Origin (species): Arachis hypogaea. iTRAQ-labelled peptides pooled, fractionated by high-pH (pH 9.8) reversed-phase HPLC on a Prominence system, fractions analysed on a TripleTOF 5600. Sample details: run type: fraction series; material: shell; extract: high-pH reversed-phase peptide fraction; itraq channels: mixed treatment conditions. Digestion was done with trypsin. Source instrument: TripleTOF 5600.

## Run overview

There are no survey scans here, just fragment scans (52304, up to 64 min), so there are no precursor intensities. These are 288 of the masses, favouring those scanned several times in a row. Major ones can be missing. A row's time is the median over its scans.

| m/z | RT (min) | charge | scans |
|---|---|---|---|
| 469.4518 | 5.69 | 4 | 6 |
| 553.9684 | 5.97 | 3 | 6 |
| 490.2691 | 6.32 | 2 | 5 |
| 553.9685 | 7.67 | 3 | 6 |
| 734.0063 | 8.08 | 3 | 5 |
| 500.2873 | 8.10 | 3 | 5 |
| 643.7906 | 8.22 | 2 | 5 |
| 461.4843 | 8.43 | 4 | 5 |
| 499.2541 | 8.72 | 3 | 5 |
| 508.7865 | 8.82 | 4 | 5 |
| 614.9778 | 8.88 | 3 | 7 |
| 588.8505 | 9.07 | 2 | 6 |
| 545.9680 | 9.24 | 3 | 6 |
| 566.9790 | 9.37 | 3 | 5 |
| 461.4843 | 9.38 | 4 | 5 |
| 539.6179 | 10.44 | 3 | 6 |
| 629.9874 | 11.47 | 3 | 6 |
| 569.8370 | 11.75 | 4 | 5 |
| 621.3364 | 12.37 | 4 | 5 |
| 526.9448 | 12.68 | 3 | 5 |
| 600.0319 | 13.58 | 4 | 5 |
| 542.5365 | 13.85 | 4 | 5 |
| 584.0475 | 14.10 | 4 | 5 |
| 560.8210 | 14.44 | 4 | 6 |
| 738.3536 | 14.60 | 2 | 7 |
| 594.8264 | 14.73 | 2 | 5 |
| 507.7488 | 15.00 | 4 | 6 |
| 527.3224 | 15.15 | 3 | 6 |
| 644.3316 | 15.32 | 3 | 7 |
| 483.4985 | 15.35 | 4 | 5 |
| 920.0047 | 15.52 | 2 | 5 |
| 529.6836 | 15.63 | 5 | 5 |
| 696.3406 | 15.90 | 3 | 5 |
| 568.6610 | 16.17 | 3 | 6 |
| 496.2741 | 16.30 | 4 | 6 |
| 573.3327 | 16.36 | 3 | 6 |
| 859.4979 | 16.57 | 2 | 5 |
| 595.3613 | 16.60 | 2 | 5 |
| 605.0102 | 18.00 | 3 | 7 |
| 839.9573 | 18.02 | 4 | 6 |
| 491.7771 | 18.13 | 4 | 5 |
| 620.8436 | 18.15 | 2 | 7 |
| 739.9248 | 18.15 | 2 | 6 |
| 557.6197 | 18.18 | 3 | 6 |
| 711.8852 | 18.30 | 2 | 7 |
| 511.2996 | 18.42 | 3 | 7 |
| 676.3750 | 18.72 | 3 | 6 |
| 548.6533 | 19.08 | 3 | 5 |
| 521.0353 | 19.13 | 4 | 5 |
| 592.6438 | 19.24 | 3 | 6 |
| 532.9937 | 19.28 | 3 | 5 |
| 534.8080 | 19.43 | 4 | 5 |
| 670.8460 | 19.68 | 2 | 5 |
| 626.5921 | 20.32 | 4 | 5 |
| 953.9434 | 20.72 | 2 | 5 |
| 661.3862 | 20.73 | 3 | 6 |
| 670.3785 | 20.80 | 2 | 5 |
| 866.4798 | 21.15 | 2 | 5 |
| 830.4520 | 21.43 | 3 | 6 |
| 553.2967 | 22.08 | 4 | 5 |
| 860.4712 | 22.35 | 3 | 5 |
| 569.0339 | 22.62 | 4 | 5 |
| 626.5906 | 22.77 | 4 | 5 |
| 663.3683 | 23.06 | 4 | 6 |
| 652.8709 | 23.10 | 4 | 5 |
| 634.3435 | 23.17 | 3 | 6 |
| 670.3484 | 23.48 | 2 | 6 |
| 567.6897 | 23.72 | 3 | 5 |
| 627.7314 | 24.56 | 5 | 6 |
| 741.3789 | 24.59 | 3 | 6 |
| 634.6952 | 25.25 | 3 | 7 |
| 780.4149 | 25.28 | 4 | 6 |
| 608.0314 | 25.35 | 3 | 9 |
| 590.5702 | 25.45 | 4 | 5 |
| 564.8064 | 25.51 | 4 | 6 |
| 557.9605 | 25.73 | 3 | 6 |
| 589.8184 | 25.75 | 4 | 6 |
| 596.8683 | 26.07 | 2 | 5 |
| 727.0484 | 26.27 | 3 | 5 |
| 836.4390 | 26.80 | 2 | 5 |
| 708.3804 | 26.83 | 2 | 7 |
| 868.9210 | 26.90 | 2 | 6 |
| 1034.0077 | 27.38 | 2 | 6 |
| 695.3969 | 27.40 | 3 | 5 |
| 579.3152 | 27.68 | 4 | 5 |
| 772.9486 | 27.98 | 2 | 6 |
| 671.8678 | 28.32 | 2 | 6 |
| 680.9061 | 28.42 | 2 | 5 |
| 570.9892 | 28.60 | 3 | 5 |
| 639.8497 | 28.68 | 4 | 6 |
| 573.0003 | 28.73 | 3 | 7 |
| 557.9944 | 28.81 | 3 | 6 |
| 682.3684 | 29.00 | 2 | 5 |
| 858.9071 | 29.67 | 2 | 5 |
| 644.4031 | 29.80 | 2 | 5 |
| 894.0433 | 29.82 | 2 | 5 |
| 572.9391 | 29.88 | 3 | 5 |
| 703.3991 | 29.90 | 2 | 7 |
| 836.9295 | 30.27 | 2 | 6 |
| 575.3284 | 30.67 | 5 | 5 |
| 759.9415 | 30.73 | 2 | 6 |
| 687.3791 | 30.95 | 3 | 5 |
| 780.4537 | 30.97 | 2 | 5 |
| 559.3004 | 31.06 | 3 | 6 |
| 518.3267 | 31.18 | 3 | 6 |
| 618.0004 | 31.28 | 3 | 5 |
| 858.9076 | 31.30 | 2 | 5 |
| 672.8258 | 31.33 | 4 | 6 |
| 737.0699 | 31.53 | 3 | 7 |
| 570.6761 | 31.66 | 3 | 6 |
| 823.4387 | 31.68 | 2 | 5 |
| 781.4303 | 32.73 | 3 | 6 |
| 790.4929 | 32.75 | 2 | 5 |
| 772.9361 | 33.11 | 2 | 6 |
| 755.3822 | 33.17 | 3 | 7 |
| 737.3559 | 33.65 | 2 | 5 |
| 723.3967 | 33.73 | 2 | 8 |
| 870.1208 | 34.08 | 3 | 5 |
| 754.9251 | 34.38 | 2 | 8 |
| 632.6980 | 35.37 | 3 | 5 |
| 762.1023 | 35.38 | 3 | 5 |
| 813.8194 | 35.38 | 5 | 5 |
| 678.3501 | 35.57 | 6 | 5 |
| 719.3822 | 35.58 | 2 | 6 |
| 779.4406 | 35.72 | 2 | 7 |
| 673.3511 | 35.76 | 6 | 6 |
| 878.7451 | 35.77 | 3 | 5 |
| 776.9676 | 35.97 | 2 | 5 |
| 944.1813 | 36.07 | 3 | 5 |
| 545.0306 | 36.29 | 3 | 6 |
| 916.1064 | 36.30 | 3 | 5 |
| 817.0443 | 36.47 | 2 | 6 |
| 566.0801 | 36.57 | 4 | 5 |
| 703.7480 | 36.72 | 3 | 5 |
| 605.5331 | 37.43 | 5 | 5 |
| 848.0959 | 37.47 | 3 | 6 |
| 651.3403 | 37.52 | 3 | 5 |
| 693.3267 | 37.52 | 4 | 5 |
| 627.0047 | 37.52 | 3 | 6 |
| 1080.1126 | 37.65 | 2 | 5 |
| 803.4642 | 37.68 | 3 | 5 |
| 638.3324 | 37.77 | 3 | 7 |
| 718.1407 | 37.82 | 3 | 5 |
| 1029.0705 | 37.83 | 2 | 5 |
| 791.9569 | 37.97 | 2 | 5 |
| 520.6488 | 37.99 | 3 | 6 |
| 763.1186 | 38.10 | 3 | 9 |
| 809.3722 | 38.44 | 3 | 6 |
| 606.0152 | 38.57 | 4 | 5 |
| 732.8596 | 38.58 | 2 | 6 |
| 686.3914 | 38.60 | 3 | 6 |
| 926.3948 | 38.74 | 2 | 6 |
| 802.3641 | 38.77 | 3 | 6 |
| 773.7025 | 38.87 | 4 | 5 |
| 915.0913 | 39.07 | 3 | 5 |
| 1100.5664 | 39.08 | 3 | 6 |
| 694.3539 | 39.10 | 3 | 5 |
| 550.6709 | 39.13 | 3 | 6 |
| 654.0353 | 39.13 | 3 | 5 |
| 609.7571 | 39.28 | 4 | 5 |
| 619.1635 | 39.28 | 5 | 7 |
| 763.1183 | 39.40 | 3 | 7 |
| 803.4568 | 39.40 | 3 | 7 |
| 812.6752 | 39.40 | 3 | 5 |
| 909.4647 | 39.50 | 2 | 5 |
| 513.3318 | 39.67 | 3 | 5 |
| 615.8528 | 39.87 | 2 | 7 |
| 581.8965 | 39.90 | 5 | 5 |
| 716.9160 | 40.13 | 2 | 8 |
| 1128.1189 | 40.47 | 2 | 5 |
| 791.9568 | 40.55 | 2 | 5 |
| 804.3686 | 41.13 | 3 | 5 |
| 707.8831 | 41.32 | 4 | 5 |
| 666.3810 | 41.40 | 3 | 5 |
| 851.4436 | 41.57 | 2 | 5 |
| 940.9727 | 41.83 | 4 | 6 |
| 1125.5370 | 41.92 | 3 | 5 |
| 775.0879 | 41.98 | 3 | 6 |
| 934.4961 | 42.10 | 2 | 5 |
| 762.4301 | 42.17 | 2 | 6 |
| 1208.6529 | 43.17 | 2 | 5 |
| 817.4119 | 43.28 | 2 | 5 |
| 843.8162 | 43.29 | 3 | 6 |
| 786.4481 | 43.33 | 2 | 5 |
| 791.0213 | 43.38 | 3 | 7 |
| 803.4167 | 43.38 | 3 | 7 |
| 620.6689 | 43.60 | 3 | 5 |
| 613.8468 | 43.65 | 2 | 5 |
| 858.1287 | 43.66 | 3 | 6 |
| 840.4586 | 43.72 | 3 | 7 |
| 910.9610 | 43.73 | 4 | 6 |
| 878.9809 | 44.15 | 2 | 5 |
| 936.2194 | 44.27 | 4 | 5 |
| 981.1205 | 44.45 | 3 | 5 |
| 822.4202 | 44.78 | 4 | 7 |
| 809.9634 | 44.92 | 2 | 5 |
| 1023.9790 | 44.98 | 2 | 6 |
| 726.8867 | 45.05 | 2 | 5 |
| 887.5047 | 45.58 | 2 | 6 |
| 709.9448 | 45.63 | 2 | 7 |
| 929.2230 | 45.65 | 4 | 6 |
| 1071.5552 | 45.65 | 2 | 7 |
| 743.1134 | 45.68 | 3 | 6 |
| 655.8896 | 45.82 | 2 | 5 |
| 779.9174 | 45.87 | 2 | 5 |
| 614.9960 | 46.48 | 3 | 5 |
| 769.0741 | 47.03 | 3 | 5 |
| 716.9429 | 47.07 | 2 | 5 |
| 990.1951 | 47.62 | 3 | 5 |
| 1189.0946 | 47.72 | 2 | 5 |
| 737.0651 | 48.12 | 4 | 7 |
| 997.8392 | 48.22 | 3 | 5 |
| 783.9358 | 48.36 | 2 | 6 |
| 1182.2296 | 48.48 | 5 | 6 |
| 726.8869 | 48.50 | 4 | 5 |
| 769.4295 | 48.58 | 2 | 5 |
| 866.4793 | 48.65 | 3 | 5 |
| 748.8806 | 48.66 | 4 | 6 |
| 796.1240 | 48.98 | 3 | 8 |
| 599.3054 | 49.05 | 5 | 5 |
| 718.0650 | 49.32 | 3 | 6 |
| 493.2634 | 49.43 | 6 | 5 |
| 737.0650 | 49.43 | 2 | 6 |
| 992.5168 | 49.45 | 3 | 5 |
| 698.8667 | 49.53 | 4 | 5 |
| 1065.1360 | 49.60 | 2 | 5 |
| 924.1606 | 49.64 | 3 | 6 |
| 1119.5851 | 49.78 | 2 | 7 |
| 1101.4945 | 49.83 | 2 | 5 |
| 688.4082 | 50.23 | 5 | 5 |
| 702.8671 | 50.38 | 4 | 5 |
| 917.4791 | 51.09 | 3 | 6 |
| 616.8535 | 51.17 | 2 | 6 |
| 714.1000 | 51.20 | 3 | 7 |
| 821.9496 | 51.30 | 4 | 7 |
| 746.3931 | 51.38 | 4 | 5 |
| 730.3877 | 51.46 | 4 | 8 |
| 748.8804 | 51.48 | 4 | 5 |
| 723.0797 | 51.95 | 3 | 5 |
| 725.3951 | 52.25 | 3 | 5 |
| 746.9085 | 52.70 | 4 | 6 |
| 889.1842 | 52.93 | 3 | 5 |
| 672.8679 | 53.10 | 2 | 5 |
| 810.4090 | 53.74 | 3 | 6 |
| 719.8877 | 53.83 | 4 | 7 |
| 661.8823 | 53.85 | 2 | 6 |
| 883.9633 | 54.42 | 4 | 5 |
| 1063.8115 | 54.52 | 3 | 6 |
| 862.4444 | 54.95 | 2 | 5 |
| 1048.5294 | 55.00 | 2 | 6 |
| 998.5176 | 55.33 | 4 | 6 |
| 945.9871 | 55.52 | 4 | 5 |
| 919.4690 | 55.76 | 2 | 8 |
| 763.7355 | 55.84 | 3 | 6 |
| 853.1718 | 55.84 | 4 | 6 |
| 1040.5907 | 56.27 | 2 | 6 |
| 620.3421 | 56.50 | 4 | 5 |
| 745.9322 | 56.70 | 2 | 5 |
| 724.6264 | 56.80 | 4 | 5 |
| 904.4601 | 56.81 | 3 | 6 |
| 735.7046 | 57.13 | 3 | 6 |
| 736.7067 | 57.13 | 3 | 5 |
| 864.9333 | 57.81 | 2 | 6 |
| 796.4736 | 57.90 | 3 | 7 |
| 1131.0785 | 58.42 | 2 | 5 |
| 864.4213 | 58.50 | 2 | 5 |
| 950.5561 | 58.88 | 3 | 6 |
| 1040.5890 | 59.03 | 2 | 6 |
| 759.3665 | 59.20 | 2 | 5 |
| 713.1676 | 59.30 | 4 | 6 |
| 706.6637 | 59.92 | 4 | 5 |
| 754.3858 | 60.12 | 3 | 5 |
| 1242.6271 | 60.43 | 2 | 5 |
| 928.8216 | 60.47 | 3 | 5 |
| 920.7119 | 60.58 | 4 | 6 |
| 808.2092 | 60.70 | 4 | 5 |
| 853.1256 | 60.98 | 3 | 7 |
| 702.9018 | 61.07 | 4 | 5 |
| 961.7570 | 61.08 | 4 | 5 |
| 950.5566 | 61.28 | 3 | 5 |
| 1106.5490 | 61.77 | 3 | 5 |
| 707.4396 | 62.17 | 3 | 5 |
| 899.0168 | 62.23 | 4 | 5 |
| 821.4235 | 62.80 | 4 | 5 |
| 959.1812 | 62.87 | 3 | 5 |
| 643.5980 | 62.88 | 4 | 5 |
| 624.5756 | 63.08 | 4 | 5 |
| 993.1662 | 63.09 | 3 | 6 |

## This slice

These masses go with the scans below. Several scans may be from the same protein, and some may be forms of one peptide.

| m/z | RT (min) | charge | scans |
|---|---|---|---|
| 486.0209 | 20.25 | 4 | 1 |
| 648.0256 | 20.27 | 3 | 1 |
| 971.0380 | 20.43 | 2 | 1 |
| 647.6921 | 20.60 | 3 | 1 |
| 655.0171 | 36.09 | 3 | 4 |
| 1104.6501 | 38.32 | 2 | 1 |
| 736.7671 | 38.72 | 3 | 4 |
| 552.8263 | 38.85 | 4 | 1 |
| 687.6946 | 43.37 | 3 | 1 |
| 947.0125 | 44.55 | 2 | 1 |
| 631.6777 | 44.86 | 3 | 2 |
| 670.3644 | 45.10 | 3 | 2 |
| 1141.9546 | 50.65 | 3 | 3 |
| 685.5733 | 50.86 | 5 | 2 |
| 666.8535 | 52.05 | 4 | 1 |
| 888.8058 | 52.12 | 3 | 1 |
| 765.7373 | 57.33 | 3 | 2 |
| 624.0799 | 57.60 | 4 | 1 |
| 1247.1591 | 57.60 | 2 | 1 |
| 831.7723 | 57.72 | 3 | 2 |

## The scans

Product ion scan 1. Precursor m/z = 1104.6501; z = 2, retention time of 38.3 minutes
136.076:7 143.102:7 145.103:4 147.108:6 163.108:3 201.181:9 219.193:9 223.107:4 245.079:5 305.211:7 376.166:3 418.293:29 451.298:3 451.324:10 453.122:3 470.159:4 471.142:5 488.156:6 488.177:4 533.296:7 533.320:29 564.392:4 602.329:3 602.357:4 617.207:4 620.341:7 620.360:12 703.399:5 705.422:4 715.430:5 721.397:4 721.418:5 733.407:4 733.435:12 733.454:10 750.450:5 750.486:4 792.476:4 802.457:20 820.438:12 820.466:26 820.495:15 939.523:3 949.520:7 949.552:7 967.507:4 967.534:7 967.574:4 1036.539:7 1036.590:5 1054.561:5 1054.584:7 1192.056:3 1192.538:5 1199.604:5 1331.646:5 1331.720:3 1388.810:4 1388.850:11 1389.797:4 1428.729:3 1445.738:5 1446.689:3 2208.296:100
Plausible peptides:
  (+304.21)-IDTSVPVEVTIGELK(+304.21) (confidence 90%)
Protein: SWIM-type domain-containing protein (Ahy_A04g017250, A0A445DAI2)
Identified fragments: y(2) = 564.392, y(4) = 750.450, y(10) = 1388.810, b(1) = 418.293, b(2) = 533.320, b(4) = 721.397, b(5) = 820.466, y(4)-NH3 = 733.435, b(4)-H2O = 703.399, b(5)-H2O = 802.457, intact tag = 305.211

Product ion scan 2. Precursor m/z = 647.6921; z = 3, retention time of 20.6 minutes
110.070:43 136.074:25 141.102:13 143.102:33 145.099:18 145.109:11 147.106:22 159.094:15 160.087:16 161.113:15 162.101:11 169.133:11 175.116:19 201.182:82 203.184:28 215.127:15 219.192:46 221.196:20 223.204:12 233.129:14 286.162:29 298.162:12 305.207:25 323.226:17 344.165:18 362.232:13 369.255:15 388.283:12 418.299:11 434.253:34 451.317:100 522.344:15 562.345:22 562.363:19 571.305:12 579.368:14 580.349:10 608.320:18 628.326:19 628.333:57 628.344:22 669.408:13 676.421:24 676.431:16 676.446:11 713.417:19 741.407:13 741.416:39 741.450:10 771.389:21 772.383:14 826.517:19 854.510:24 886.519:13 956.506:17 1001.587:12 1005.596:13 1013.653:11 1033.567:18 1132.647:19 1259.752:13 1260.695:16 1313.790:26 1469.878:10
Plausible peptides:
  (+304.21)-EHGLIFMEASAK(+304.21) (confidence 99%)
Protein: Ras-related protein RABB1c (Ahy_A04g021041, A0A445DJI2)
Identified fragments: y(1) = 451.317, b(1) = 434.253, b(2) = 571.305, b(2)^2 = 286.162, b(3) = 628.333, b(4) = 741.416, b(5) = 854.510, b(6) = 1001.587, a(4) = 713.417, imm. H = 110.070

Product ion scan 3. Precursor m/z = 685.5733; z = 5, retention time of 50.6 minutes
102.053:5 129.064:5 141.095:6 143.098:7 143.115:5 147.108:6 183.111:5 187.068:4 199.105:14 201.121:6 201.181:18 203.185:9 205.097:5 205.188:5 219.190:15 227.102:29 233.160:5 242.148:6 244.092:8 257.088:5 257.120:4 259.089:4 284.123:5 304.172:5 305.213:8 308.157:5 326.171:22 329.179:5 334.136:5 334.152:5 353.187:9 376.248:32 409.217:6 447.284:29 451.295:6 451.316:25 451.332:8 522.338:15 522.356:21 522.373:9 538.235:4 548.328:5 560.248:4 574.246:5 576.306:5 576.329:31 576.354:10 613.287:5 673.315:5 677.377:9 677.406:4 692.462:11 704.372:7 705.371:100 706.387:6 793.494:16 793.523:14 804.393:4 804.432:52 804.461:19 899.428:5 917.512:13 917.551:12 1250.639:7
Plausible peptides:
  (+304.21)-AAEEVIFGEPEVTTGAAGDLQQITGLAK(+304.21) (confidence 90%)
Protein: AAA+ ATPase domain-containing protein (Ahy_B04g070459, A0A444ZH09)
Identified fragments: y(1) = 451.316, y(2) = 522.356, y(4) = 692.462, y(5) = 793.523, b(1) = 376.248, b(2) = 447.284, b(3) = 576.329, b(4) = 705.371, b(5) = 804.432, b(6) = 917.512, b(9) = 1250.639, a(3) = 548.328, a(4) = 677.377, int GA = 129.064, int VT-H2O = 183.111, int EP-CO = 199.105, int VT = 201.121, int FG = 205.097, int EP = 227.102, int LQ = 242.148, int AGD = 244.092, int EE = 259.089, int GEP = 284.123, int PEV-H2O = 308.157, int PEV = 326.171, int FGE = 334.136, imm. E = 102.053, intact tag = 305.213

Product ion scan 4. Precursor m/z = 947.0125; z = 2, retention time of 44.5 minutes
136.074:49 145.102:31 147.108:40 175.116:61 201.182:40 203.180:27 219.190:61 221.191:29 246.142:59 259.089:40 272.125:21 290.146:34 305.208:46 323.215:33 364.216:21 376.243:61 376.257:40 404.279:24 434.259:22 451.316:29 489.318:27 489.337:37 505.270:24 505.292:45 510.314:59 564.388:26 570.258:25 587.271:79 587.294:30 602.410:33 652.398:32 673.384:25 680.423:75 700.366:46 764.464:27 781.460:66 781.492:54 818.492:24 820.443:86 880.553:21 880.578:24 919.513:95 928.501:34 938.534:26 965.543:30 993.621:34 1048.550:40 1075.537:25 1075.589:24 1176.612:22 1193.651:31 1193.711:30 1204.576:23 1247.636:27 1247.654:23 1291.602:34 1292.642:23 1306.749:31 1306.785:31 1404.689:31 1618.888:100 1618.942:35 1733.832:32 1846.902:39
Plausible peptides:
  (+304.21)-ALLSEFVEIPAEN(+0.98)R (confidence 99%)
Protein: AAA+ ATPase domain-containing protein (Ahy_B04g070459, A0A444ZH09)
Identified fragments: y(1) = 175.116, y(2) = 290.146, y(5) = 587.271, y(6) = 700.366, y(9) = 1075.537, y(10) = 1204.576, y(11) = 1291.602, y(12) = 1404.689, b(1) = 376.243, b(2) = 489.337, b(3) = 602.410, b(5) = 818.492, b(6) = 965.543, b(8) = 1193.651, b(9) = 1306.749, y(5)-NH3 = 570.258, intact tag = 305.208

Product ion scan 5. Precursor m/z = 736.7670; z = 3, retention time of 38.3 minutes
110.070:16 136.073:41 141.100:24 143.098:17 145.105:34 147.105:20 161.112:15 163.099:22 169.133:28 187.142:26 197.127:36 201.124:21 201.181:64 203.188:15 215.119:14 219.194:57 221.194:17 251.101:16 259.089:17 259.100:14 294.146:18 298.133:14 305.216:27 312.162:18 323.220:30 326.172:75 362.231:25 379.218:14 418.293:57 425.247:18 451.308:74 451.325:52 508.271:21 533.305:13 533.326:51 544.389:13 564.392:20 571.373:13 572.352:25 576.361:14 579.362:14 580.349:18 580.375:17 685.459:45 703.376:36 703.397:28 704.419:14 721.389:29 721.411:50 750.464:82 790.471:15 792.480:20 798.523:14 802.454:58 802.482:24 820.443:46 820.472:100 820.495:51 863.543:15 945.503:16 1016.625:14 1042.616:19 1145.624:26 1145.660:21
The same neutral mass as scan 1, at another charge and at about the same time. The peaks in common include that scan's b(1), b(2), b(4), b(5), y(2) and y(4).
Plausible peptides:
  (+304.21)-IDTSVPVEVTIGELK(+304.21) (confidence 99%)
Protein: SWIM-type domain-containing protein (Ahy_A04g017250, A0A445DAI2)
Identified fragments: y(1) = 451.325, y(2) = 564.392, y(4) = 750.464, y(5) = 863.543, b(1) = 418.293, b(2) = 533.326, b(4) = 721.411, b(5) = 820.472, b(8) = 1145.624, b(4)-H2O = 703.397, b(5)-H2O = 802.454, a(5) = 792.480, int PVE = 326.172

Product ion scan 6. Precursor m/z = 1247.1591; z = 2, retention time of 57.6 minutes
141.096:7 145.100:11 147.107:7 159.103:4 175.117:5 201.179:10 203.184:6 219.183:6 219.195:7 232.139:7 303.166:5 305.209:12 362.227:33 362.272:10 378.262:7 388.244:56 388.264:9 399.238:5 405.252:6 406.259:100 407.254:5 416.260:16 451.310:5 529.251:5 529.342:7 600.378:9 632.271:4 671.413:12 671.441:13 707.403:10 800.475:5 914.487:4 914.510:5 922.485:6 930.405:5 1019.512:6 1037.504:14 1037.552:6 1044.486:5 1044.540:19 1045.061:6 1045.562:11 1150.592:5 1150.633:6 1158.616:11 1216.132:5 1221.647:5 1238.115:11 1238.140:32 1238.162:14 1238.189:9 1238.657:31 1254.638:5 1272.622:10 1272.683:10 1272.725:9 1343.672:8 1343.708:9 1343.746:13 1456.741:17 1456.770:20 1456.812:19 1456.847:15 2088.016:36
Plausible peptides:
  (+304.21)-TPGFSGADLANLMNEAAILAGR (confidence 99%)
Protein: AAA+ ATPase domain-containing protein (Ahy_B04g070459, A0A444ZH09)
Identified fragments: y(1) = 175.117, y(2) = 232.139, y(4) = 416.260, y(5) = 529.342, y(6) = 600.378, y(7) = 671.413, y(8) = 800.475, y(9) = 914.510, y(10) = 1045.562, y(11) = 1158.616, y(12) = 1272.683, y(13) = 1343.708, y(14) = 1456.812, y(21) = 2088.016, y(21)^2 = 1044.540, b(1) = 406.259, b(4) = 707.403, b(7) = 922.485, b(8) = 1037.504, b(9) = 1150.592, b(10) = 1221.647, y(4)-NH3 = 399.238, y(12)-H2O = 1254.638, b(8)-H2O = 1019.512, a(1) = 378.262, parent-H2O^2 = 1238.162, parent-NH3^2 = 1238.657, intact tag = 305.209

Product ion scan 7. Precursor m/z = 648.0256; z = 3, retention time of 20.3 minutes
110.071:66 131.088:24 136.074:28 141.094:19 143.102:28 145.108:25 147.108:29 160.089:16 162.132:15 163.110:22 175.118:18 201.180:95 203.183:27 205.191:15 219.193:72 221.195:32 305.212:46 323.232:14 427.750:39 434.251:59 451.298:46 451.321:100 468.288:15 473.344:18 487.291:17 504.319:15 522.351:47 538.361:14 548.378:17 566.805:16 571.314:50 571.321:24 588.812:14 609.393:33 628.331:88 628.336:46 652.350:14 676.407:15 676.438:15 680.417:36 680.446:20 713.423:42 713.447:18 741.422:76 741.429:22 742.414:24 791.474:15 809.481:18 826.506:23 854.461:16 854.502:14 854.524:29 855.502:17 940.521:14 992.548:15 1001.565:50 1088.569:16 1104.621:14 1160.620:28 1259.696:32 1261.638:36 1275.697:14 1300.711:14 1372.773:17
Plausible peptides:
  (+304.21)-EHGLIFMEASAK(+304.21) with an M+1 precursor (confidence 99%)
Protein: Ras-related protein RABB1c (Ahy_A04g021041, A0A445DJI2)
Identified fragments: y(1) = 451.321, y(2) = 522.351, y(3) = 609.393, y(4) = 680.417, y(5) = 809.481, y(6) = 940.521, b(1) = 434.251, b(2) = 571.314, b(3) = 628.336, b(4) = 741.422, b(5) = 854.502, b(5)^2 = 427.750, b(6) = 1001.565, b(7)^2 = 566.805, b(8) = 1261.638, a(4) = 713.423, a(5) = 826.506, imm. H = 110.071, intact tag = 305.212, b(5) iso1 = 855.502

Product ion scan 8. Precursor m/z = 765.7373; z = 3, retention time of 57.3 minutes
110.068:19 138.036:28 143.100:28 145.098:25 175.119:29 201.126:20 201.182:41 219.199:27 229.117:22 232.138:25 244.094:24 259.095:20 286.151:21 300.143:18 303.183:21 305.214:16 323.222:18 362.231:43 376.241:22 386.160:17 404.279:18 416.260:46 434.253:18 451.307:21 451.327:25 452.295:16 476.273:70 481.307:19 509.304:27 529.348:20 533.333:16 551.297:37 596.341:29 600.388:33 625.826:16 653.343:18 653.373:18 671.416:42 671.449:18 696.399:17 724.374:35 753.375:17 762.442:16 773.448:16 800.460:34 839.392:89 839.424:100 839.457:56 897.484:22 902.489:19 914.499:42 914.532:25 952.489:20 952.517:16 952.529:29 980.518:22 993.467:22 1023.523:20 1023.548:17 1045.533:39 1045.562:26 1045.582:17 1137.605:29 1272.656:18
Compared with scan 6, this peptide measures about 198.11 Da lighter. The peaks in common include scan 6's y(2), y(4), y(5), y(6), y(7), y(8), y(9) and y(12). Moved by the same mass: scan 6's b(10) to 1023.548 (b(8) here).
Plausible peptides:
  (+304.21)-GFSGADLANLMNEAAILAGR (confidence 99%)
Protein: AAA+ ATPase domain-containing protein (Ahy_B04g070459, A0A444ZH09)
Identified fragments: y(1) = 175.119, y(2) = 232.138, y(3) = 303.183, y(4) = 416.260, y(5) = 529.348, y(6) = 600.388, y(7) = 671.416, y(8) = 800.460, y(9) = 914.499, y(10) = 1045.533, y(12) = 1272.656, b(1) = 362.231, b(2) = 509.304, b(3) = 596.341, b(4) = 653.343, b(6) = 839.424, b(7) = 952.517, b(8) = 1023.548, b(9) = 1137.605, y(3)-NH3 = 286.151, y(9)-NH3 = 897.484, a(2) = 481.307, int GAD = 244.094, intact tag = 305.214

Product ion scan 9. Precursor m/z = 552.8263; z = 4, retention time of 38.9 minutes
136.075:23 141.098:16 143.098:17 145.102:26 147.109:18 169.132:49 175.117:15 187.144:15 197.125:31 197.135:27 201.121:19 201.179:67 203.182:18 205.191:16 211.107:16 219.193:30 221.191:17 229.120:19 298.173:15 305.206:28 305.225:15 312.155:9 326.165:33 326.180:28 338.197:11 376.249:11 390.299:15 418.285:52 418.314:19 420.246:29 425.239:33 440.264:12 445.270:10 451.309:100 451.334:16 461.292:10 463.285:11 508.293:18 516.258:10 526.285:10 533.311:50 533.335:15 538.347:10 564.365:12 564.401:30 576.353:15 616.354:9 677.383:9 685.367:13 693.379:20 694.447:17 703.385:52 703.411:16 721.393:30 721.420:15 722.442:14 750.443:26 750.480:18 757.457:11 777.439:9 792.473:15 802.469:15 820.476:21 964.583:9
The same neutral mass as scan 5, at another charge. The peaks in common include scan 5's b(5), y(2) and y(4).
Plausible peptides:
  (+304.21)-IDTSVPVEVTIGELK(+304.21) (confidence 90%)
Protein: SWIM-type domain-containing protein (Ahy_A04g017250, A0A445DAI2)
Identified fragments: y(2) = 564.401, y(4) = 750.480, y(6) = 964.583, b(4) = 721.393, b(5) = 820.476, b(3)-H2O = 616.354, b(4)-H2O = 703.385, b(5)-H2O = 802.469, a(1) = 390.299, a(5) = 792.473

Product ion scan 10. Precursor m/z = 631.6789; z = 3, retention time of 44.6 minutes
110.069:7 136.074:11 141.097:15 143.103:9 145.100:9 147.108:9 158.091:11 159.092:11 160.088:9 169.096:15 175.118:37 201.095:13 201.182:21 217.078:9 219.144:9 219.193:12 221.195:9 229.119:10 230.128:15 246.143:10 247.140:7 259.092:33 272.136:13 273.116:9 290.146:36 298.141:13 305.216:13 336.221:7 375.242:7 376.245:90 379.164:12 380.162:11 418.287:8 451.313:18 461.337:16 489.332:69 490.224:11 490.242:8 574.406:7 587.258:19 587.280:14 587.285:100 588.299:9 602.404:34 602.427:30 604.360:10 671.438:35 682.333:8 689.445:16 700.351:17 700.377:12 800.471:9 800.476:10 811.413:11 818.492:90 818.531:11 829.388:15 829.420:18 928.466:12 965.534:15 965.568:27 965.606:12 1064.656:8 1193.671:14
The same neutral mass as scan 4, at another charge and at about the same time. The peaks in common include scan 4's b(1), b(2), b(5), b(8), y(1), y(2), y(5) and y(6).
Plausible peptides:
  (+304.21)-ALLSEFVEIPAEN(+0.98)R (confidence 99%)
Protein: AAA+ ATPase domain-containing protein (Ahy_B04g070459, A0A444ZH09)
Identified fragments: y(1) = 175.118, y(2) = 290.146, y(4) = 490.224, y(5) = 587.280, y(6) = 700.351, y(7) = 829.420, y(8) = 928.466, b(1) = 376.245, b(2) = 489.332, b(3) = 602.427, b(4) = 689.445, b(5) = 818.492, b(6) = 965.568, b(8) = 1193.671, y(1)-NH3 = 158.091, y(2)-H2O = 272.136, y(2)-NH3 = 273.116, y(3)-H2O^2 = 201.095, b(4)-H2O = 671.438, b(5)-H2O = 800.476, a(2) = 461.337, int PA = 169.096, int VE = 229.119, int PAE = 298.141

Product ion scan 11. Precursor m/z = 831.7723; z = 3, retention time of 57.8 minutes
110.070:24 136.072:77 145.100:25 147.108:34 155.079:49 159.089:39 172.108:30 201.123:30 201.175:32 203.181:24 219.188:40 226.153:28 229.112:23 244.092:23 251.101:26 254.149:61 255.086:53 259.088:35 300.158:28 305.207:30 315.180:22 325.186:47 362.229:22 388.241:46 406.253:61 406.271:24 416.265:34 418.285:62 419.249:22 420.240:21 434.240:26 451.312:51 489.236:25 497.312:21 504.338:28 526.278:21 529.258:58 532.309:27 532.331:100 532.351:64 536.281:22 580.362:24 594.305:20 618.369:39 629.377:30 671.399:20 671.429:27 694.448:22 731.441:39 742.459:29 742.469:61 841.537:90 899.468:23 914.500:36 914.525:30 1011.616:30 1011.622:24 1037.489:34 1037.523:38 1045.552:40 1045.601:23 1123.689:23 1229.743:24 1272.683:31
The same neutral mass as scan 6, at another charge and at about the same time. The peaks in common include that scan's b(1), b(8), y(4), y(7), y(9), y(10) and y(12).
Plausible peptides:
  (+304.21)-TPGFSGADLANLMNEAAILAGR (confidence 90%)
Protein: AAA+ ATPase domain-containing protein (Ahy_B04g070459, A0A444ZH09)
Identified fragments: y(4) = 416.265, y(7) = 671.429, y(9) = 914.500, y(10) = 1045.552, y(12) = 1272.683, b(1) = 406.253, b(8) = 1037.523, a(3) = 532.331

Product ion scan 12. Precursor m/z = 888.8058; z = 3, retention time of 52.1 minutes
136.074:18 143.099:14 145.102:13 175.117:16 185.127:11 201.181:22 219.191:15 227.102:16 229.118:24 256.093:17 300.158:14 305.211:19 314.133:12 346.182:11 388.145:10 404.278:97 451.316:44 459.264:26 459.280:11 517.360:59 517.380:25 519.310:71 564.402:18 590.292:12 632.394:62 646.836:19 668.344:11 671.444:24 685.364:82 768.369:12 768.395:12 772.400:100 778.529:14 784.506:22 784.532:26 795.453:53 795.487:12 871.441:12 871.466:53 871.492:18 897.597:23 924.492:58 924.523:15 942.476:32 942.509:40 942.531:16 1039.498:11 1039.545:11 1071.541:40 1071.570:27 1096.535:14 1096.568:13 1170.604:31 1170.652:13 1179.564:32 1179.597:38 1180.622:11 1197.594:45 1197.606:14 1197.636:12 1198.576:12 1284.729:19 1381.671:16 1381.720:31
Plausible peptides:
  (+304.21)-VDLYEN(+0.98)GTIAIVEAVSPELGNR (confidence 95%)
Protein: a variant or close relative of AAA+ ATPase domain-containing protein (Ahy_B04g070459, A0A444ZH09)
Identified fragments: y(1) = 175.117, y(3) = 346.182, y(4) = 459.264, y(6) = 685.364, y(7) = 772.400, y(8) = 871.466, y(9) = 942.509, y(10) = 1071.541, y(11) = 1170.604, b(1) = 404.278, b(2) = 519.310, b(3) = 632.394, b(4) = 795.453, b(5) = 924.492, b(6) = 1039.545, b(7) = 1096.535, b(8) = 1197.594, b(10) = 1381.720, y(6)-NH3 = 668.344, b(8)-H2O = 1179.597, int IA = 185.127, int PE = 227.102, int DL = 229.118, int VEA = 300.158, int SPE = 314.133, imm. Y = 136.074, intact tag = 305.211

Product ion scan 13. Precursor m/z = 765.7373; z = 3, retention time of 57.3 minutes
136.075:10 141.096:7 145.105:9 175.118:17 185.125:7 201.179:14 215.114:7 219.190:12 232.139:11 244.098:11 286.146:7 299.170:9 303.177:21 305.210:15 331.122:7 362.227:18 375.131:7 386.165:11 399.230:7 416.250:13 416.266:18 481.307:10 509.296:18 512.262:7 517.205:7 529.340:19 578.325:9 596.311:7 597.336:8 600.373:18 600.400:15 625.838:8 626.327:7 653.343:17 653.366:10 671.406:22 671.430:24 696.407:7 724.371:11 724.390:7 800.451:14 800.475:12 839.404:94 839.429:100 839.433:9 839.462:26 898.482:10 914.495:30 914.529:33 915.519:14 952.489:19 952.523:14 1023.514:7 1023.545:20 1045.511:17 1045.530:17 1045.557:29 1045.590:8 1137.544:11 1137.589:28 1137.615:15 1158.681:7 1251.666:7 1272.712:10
Same precursor as scan 8 and at about the same time. The peaks in common include scan 8's y(2), y(3), y(4), y(5), y(6), y(7), y(8) and y(9).
Plausible peptides:
  (+304.21)-GFSGADLANLMNEAAILAGR (confidence 99%)
Protein: AAA+ ATPase domain-containing protein (Ahy_B04g070459, A0A444ZH09)
Identified fragments: y(1) = 175.118, y(2) = 232.139, y(3) = 303.177, y(4) = 416.266, y(5) = 529.340, y(6) = 600.373, y(7) = 671.430, y(8) = 800.451, y(9) = 914.495, y(10) = 1045.557, b(2) = 509.296, b(4) = 653.366, b(5) = 724.390, b(6) = 839.429, b(7) = 952.489, b(8) = 1023.545, b(9) = 1137.589, y(2)-NH3 = 215.114, y(3)-NH3 = 286.146, y(4)-NH3 = 399.230, b(3)-H2O = 578.325, a(2) = 481.307, int LAN = 299.170, int SGAD = 331.122, int MNE = 375.131, int NEAA = 386.165, intact tag = 305.210

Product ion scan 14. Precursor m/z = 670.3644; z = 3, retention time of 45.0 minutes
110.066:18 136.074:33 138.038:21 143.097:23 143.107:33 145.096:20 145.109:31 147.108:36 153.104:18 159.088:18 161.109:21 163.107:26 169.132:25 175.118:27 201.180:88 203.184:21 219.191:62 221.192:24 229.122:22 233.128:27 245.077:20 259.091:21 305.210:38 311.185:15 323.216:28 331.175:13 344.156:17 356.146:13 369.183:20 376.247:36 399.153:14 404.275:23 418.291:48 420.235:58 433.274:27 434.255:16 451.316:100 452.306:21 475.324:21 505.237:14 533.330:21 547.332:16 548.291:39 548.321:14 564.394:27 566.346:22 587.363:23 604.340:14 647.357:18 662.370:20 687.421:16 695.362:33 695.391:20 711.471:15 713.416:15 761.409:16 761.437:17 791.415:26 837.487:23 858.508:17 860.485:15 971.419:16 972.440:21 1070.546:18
Plausible peptides:
  (+304.21)-QDFM(+15.99)EVVEFLK(+304.21) (confidence 90%)
Protein: AAA+ ATPase domain-containing protein (Ahy_B04g070459, A0A444ZH09)
Identified fragments: y(1) = 451.316, y(2) = 564.394, y(3) = 711.471, b(1) = 433.274, b(2) = 548.291, b(3) = 695.362, b(5) = 971.419, intact tag = 305.210

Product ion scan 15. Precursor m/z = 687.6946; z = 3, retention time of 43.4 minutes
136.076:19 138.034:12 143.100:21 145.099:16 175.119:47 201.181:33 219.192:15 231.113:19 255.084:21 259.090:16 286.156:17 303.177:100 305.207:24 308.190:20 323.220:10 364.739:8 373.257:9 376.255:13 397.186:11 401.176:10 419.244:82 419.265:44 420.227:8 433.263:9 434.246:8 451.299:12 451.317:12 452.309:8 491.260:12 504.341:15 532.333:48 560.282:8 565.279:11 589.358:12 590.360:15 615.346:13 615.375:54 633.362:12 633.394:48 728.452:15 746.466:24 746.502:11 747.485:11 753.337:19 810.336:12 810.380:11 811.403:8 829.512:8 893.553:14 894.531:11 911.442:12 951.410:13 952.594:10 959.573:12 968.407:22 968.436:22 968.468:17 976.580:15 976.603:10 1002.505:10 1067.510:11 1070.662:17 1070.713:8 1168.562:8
Plausible peptides:
  (+304.21)-NITIFTVGTGGMFDQR (confidence 99%)
Protein: Single-stranded DNA-binding protein (Ahy_B09g096389, A0A444XKB8)
Identified fragments: y(1) = 175.119, y(2) = 303.177, y(4) = 565.279, y(6) = 753.337, y(7) = 810.380, y(9) = 968.436, y(10) = 1067.510, y(11) = 1168.562, b(1) = 419.265, b(2) = 532.333, b(3) = 633.394, b(4) = 746.466, b(5) = 893.553, y(2)-NH3 = 286.156, y(3)-NH3 = 401.176, y(9)-NH3 = 951.410, b(3)-H2O = 615.375, b(4)-H2O = 728.452, b(6)-H2O = 976.580, a(2) = 504.341

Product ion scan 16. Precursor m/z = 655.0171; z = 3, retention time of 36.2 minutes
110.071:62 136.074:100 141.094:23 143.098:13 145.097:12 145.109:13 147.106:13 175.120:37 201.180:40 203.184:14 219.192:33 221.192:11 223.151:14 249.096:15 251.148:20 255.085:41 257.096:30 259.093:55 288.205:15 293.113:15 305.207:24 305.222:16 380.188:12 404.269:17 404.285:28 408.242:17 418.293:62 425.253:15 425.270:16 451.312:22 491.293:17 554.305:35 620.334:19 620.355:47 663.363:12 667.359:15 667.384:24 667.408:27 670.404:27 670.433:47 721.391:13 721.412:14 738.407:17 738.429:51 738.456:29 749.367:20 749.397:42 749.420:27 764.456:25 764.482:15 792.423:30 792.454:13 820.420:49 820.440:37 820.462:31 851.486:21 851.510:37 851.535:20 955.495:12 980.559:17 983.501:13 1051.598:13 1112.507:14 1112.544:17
Plausible peptides:
  (+304.21)-LSDEAYEIALEHIR (confidence 99%)
Protein: AAA+ ATPase domain-containing protein (Ahy_B04g070459, A0A444ZH09)
Identified fragments: y(1) = 175.120, y(2) = 288.205, y(3) = 425.270, y(4) = 554.305, y(5) = 667.384, y(6) = 738.429, y(7) = 851.510, y(8) = 980.559, b(1) = 418.293, b(3) = 620.355, b(4) = 749.397, b(5) = 820.440, b(6) = 983.501, b(7) = 1112.544, y(3)-NH3 = 408.242, y(6)-NH3 = 721.391, imm. H = 110.071, imm. Y = 136.074

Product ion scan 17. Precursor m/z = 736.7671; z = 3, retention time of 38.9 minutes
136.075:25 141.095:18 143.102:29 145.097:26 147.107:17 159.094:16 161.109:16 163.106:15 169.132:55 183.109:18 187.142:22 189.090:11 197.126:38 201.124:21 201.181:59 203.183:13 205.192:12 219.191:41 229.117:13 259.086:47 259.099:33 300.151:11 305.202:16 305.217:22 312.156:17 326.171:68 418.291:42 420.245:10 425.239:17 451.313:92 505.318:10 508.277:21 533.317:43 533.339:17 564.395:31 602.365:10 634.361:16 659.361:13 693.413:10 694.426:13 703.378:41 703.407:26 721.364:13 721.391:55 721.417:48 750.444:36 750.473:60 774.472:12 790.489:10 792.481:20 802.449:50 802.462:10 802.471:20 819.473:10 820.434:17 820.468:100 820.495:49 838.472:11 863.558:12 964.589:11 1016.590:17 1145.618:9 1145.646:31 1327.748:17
The same precursor as scan 5. Recurring here: that scan's b(1), b(2), b(5), b(8), y(2), y(4) and y(5).
Plausible peptides:
  (+304.21)-IDTSVPVEVTIGELK(+304.21) (confidence 99%)
Protein: SWIM-type domain-containing protein (Ahy_A04g017250, A0A445DAI2)
Identified fragments: y(1) = 451.313, y(2) = 564.395, y(4) = 750.473, y(5) = 863.558, y(6) = 964.589, y(13)^2 = 838.472, b(1) = 418.291, b(2) = 533.317, b(3) = 634.361, b(4) = 721.391, b(5) = 820.468, b(7) = 1016.590, b(8) = 1145.646, b(4)-H2O = 703.378, b(5)-H2O = 802.462, b(10)-H2O = 1327.748, a(2) = 505.318, int IGE = 300.151

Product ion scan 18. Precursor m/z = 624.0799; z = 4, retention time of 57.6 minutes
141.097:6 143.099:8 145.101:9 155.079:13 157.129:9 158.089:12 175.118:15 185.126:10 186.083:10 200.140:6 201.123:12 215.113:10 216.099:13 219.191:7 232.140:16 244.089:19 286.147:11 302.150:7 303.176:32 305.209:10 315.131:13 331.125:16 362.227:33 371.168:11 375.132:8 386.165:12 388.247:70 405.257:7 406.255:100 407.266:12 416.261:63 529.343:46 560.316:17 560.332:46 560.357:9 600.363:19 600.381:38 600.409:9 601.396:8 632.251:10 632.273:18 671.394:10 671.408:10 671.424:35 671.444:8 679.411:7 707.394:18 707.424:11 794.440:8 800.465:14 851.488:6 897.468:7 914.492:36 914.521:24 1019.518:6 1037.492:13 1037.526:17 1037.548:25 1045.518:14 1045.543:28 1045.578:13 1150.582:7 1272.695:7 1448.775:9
Same neutral mass as scan 11, at another charge and at about the same time. Shared peaks include scan 11's b(1), b(8), y(4), y(7), y(9), y(10) and y(12).
Plausible peptides:
  (+304.21)-TPGFSGADLANLMNEAAILAGR (confidence 99%)
Protein: AAA+ ATPase domain-containing protein (Ahy_B04g070459, A0A444ZH09)
Identified fragments: y(1) = 175.118, y(2) = 232.140, y(3) = 303.176, y(4) = 416.261, y(5) = 529.343, y(6) = 600.381, y(7) = 671.424, y(8) = 800.465, y(9) = 914.492, y(10) = 1045.543, y(12) = 1272.695, b(1) = 406.255, b(3) = 560.332, b(4) = 707.394, b(5) = 794.440, b(8) = 1037.526, b(9) = 1150.582, b(12) = 1448.775, y(1)-NH3 = 158.089, y(2)-NH3 = 215.113, y(3)-NH3 = 286.147, y(9)-NH3 = 897.468, b(8)-H2O = 1019.518, a(4) = 679.411, int SGA = 216.099, int PGF = 302.150, int NEA = 315.131, int SGAD = 331.125, int MNE = 375.132, int NEAA = 386.165, intact tag = 305.209

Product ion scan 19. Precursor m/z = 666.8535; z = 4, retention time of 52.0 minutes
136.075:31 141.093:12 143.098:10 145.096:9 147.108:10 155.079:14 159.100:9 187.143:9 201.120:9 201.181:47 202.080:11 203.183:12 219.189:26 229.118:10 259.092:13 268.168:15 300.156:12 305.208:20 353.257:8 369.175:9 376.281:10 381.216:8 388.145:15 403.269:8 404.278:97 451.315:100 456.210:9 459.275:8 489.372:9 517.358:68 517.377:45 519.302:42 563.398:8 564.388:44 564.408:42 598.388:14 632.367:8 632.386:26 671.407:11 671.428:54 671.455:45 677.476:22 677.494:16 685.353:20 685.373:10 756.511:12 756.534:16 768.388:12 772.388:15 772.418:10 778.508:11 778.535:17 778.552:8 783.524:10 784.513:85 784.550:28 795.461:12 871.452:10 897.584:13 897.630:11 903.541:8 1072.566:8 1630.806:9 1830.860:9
Same neutral mass as scan 12, in a different charge state and at about the same time. Shared peaks include that scan's b(1), b(2), b(3), b(4), y(6), y(7) and y(8).
Plausible peptides:
  (+304.21)-VDLYEN(+0.98)GTIAIVEAVSPELGNR (confidence 85%)
Protein: a variant or close relative of AAA+ ATPase domain-containing protein (Ahy_B04g070459, A0A444ZH09)
Identified fragments: y(6) = 685.353, y(7) = 772.388, y(8) = 871.452, b(1) = 404.278, b(2) = 519.302, b(3) = 632.386, b(4) = 795.461, a(1) = 376.281, imm. Y = 136.075, intact tag = 305.208

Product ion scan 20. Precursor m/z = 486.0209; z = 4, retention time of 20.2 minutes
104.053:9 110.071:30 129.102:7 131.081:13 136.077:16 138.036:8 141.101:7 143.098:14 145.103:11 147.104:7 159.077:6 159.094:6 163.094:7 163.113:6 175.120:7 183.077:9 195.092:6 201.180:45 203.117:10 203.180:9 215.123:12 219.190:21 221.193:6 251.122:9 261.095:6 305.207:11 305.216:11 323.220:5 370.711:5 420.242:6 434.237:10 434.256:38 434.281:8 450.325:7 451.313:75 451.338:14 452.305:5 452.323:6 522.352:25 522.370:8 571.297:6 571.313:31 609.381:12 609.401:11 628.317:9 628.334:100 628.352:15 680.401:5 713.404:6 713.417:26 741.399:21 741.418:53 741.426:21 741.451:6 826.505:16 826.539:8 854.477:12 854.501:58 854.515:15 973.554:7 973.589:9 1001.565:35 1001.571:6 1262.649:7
Same neutral mass as scan 2, at another charge and at about the same time. The peaks in common include that scan's b(1), b(2), b(3), b(4), b(5), b(6) and y(1).
Plausible peptides:
  (+304.21)-EHGLIFMEASAK(+304.21) (confidence 99%)
Protein: Ras-related protein RABB1c (Ahy_A04g021041, A0A445DJI2)
Identified fragments: y(1) = 451.313, y(2) = 522.352, y(3) = 609.381, b(1) = 434.256, b(2) = 571.313, b(3) = 628.334, b(4) = 741.418, b(5) = 854.501, b(6) = 1001.571, a(5) = 826.505, int AS-CO = 131.081, int AS = 159.077, imm. M = 104.053, imm. H = 110.071

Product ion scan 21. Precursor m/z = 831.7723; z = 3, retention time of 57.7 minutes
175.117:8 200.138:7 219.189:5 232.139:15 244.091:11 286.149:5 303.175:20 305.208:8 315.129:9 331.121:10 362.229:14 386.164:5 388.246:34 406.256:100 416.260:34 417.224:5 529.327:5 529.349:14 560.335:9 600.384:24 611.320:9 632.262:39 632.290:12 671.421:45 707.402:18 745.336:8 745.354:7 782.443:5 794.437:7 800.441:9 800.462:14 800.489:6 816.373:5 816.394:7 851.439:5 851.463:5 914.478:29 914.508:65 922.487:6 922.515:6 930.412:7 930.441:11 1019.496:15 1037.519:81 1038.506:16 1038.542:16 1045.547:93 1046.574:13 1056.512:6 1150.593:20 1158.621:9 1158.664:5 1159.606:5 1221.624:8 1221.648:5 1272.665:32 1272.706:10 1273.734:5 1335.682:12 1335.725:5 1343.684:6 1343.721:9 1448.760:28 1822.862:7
The same precursor as scan 11 and at about the same time. Shared peaks include scan 11's b(1), b(8), y(4), y(7), y(9), y(10) and y(12).
Plausible peptides:
  (+304.21)-TPGFSGADLANLMNEAAILAGR (confidence 99%)
Protein: AAA+ ATPase domain-containing protein (Ahy_B04g070459, A0A444ZH09)
Identified fragments: y(1) = 175.117, y(2) = 232.139, y(3) = 303.175, y(4) = 416.260, y(5) = 529.349, y(6) = 600.384, y(7) = 671.421, y(8) = 800.462, y(9) = 914.508, y(10) = 1045.547, y(11) = 1158.621, y(12) = 1272.665, y(13) = 1343.721, b(1) = 406.256, b(3) = 560.335, b(4) = 707.402, b(5) = 794.437, b(6) = 851.463, b(7) = 922.487, b(8) = 1037.519, b(9) = 1150.593, b(10) = 1221.648, b(11) = 1335.682, b(12) = 1448.760, b(15) = 1822.862, y(3)-NH3 = 286.149, y(8)-H2O = 782.443, b(8)-H2O = 1019.496, int NE = 244.091, int NEA = 315.129, int NEAA = 386.164

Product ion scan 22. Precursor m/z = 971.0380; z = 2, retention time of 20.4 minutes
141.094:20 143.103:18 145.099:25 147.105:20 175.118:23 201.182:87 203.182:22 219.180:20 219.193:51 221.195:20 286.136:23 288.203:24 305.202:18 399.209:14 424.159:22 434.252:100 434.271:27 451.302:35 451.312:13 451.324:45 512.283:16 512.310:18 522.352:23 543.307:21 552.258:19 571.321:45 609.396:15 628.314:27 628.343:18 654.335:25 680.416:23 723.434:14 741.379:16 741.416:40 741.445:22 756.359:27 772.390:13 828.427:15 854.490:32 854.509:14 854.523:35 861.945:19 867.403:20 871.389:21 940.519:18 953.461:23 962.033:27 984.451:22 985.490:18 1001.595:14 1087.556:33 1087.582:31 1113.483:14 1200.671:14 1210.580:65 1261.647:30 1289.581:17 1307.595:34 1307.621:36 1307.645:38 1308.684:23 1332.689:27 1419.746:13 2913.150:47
The same neutral mass as scan 20, in a different charge state and at about the same time. Shared peaks include that scan's b(1), b(2), b(3), b(4), b(5), y(1), y(2) and y(3).
Plausible peptides:
  (+304.21)-EHGLIFMEASAK(+304.21) (confidence 99%)
Protein: Ras-related protein RABB1c (Ahy_A04g021041, A0A445DJI2)
Identified fragments: y(1) = 451.312, y(2) = 522.352, y(3) = 609.396, y(4) = 680.416, y(6) = 940.519, y(7) = 1087.582, y(8) = 1200.671, b(1) = 434.252, b(2) = 571.321, b(3) = 628.343, b(4) = 741.416, b(5) = 854.509, b(6) = 1001.595, b(8) = 1261.647, b(9) = 1332.689, b(10) = 1419.746, parent-H2O^2 = 962.033

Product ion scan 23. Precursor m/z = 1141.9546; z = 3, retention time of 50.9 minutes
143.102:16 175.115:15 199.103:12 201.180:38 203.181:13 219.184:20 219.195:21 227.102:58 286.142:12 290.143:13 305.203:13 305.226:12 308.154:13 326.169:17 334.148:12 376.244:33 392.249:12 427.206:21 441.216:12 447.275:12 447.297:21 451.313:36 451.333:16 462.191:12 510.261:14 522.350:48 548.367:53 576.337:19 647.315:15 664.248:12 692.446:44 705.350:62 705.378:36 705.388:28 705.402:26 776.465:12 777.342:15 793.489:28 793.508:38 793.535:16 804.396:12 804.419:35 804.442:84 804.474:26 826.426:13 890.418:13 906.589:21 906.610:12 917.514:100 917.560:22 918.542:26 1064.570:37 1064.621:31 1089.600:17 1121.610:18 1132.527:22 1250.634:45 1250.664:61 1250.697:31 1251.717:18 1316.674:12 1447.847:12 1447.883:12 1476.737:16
Same neutral mass as scan 3, at another charge and at about the same time. Recurring here: scan 3's b(3), b(4), b(5), b(6), b(9), y(1), y(2) and y(5).
Plausible peptides:
  (+304.21)-AAEEVIFGEPEVTTGAAGDLQQITGLAK(+304.21) (confidence 90%)
Protein: AAA+ ATPase domain-containing protein (Ahy_B04g070459, A0A444ZH09)
Identified fragments: y(1) = 451.313, y(2) = 522.350, y(5) = 793.508, y(6) = 906.589, y(11) = 1447.847, b(1) = 376.244, b(3) = 576.337, b(4) = 705.378, b(5) = 804.442, b(6) = 917.514, b(8) = 1121.610, b(9) = 1250.664, b(11) = 1476.737, int PEV = 326.169

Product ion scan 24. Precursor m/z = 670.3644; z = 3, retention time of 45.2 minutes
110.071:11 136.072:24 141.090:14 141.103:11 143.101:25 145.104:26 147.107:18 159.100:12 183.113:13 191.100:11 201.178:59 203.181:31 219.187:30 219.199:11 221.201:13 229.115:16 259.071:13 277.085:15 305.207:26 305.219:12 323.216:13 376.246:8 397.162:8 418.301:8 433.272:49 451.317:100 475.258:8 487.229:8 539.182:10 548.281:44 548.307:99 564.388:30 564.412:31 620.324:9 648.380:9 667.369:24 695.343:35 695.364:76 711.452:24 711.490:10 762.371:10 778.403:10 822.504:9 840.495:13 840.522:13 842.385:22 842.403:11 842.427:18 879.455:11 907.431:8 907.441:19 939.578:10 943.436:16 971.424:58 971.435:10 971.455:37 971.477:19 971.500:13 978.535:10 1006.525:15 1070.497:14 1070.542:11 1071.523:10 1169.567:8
Same precursor as scan 14 and at about the same time. Recurring here: scan 14's b(1), b(3), b(5) and y(1).
Plausible peptides:
  (+304.21)-QDFM(+15.99)EVVEFLK(+304.21) (confidence 99%)
Protein: AAA+ ATPase domain-containing protein (Ahy_B04g070459, A0A444ZH09)
Identified fragments: y(1) = 451.317, y(2) = 564.412, y(4) = 840.522, y(5) = 939.578, b(1) = 433.272, b(2) = 548.307, b(3) = 695.364, b(4) = 842.403, b(5) = 971.435, b(6) = 1070.497, b(7) = 1169.567, y(4)-H2O = 822.504, b(4)-CH4SO = 778.403, b(5)-CH4SO = 907.441, a(3) = 667.369, int DFM(+15.99)E = 539.182

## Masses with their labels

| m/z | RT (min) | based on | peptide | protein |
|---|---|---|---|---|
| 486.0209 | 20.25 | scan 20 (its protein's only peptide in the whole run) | (+304.21)-EHGLIFMEASAK(+304.21) | Ras-related protein RABB1c (A0A445DJI2) (rests on one peptide) |
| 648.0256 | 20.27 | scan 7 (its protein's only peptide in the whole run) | (+304.21)-EHGLIFMEASAK(+304.21) with an M+1 precursor | Ras-related protein RABB1c (A0A445DJI2) (rests on one peptide) |
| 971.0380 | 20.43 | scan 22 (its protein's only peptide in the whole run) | (+304.21)-EHGLIFMEASAK(+304.21) | Ras-related protein RABB1c (A0A445DJI2) (rests on one peptide) |
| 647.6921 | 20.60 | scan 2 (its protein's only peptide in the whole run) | (+304.21)-EHGLIFMEASAK(+304.21) | Ras-related protein RABB1c (A0A445DJI2) (rests on one peptide) |
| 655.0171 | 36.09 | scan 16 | (+304.21)-LSDEAYEIALEHIR | AAA+ ATPase domain-containing protein (A0A444ZH09) |
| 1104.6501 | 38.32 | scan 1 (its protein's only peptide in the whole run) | (+304.21)-IDTSVPVEVTIGELK(+304.21) | SWIM-type domain-containing protein (A0A445DAI2) (rests on one peptide) |
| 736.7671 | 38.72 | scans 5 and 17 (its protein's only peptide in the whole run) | (+304.21)-IDTSVPVEVTIGELK(+304.21) | SWIM-type domain-containing protein (A0A445DAI2) (rests on one peptide) |
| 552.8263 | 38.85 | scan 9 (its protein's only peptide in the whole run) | (+304.21)-IDTSVPVEVTIGELK(+304.21) | SWIM-type domain-containing protein (A0A445DAI2) (rests on one peptide) |
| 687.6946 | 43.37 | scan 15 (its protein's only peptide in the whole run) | (+304.21)-NITIFTVGTGGMFDQR | Single-stranded DNA-binding protein (A0A444XKB8) (rests on one peptide) |
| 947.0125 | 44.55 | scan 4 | (+304.21)-ALLSEFVEIPAEN(+0.98)R | AAA+ ATPase domain-containing protein (A0A444ZH09) |
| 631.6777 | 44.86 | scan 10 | (+304.21)-ALLSEFVEIPAEN(+0.98)R | AAA+ ATPase domain-containing protein (A0A444ZH09) |
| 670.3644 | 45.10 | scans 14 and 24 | (+304.21)-QDFM(+15.99)EVVEFLK(+304.21) | AAA+ ATPase domain-containing protein (A0A444ZH09) |
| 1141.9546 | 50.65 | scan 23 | (+304.21)-AAEEVIFGEPEVTTGAAGDLQQITGLAK(+304.21) | AAA+ ATPase domain-containing protein (A0A444ZH09) |
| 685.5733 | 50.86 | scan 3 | (+304.21)-AAEEVIFGEPEVTTGAAGDLQQITGLAK(+304.21) | AAA+ ATPase domain-containing protein (A0A444ZH09) |
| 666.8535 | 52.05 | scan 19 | (+304.21)-VDLYEN(+0.98)GTIAIVEAVSPELGNR | a variant or close relative of AAA+ ATPase domain-containing protein (A0A444ZH09) |
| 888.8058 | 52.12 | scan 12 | (+304.21)-VDLYEN(+0.98)GTIAIVEAVSPELGNR | a variant or close relative of AAA+ ATPase domain-containing protein (A0A444ZH09) |
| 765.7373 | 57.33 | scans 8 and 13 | (+304.21)-GFSGADLANLMNEAAILAGR | AAA+ ATPase domain-containing protein (A0A444ZH09) |
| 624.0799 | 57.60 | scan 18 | (+304.21)-TPGFSGADLANLMNEAAILAGR | AAA+ ATPase domain-containing protein (A0A444ZH09) |
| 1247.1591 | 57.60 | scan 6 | (+304.21)-TPGFSGADLANLMNEAAILAGR | AAA+ ATPase domain-containing protein (A0A444ZH09) |
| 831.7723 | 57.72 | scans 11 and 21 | (+304.21)-TPGFSGADLANLMNEAAILAGR | AAA+ ATPase domain-containing protein (A0A444ZH09) |

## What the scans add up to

- Scans 3, 4, 6, 8, 10, 11, 12, 13, 14, 16, 18, 19, 21, 23 and 24: 7 peptides of AAA+ ATPase domain-containing protein (Ahy_B04g070459, A0A444ZH09) or of its close relatives.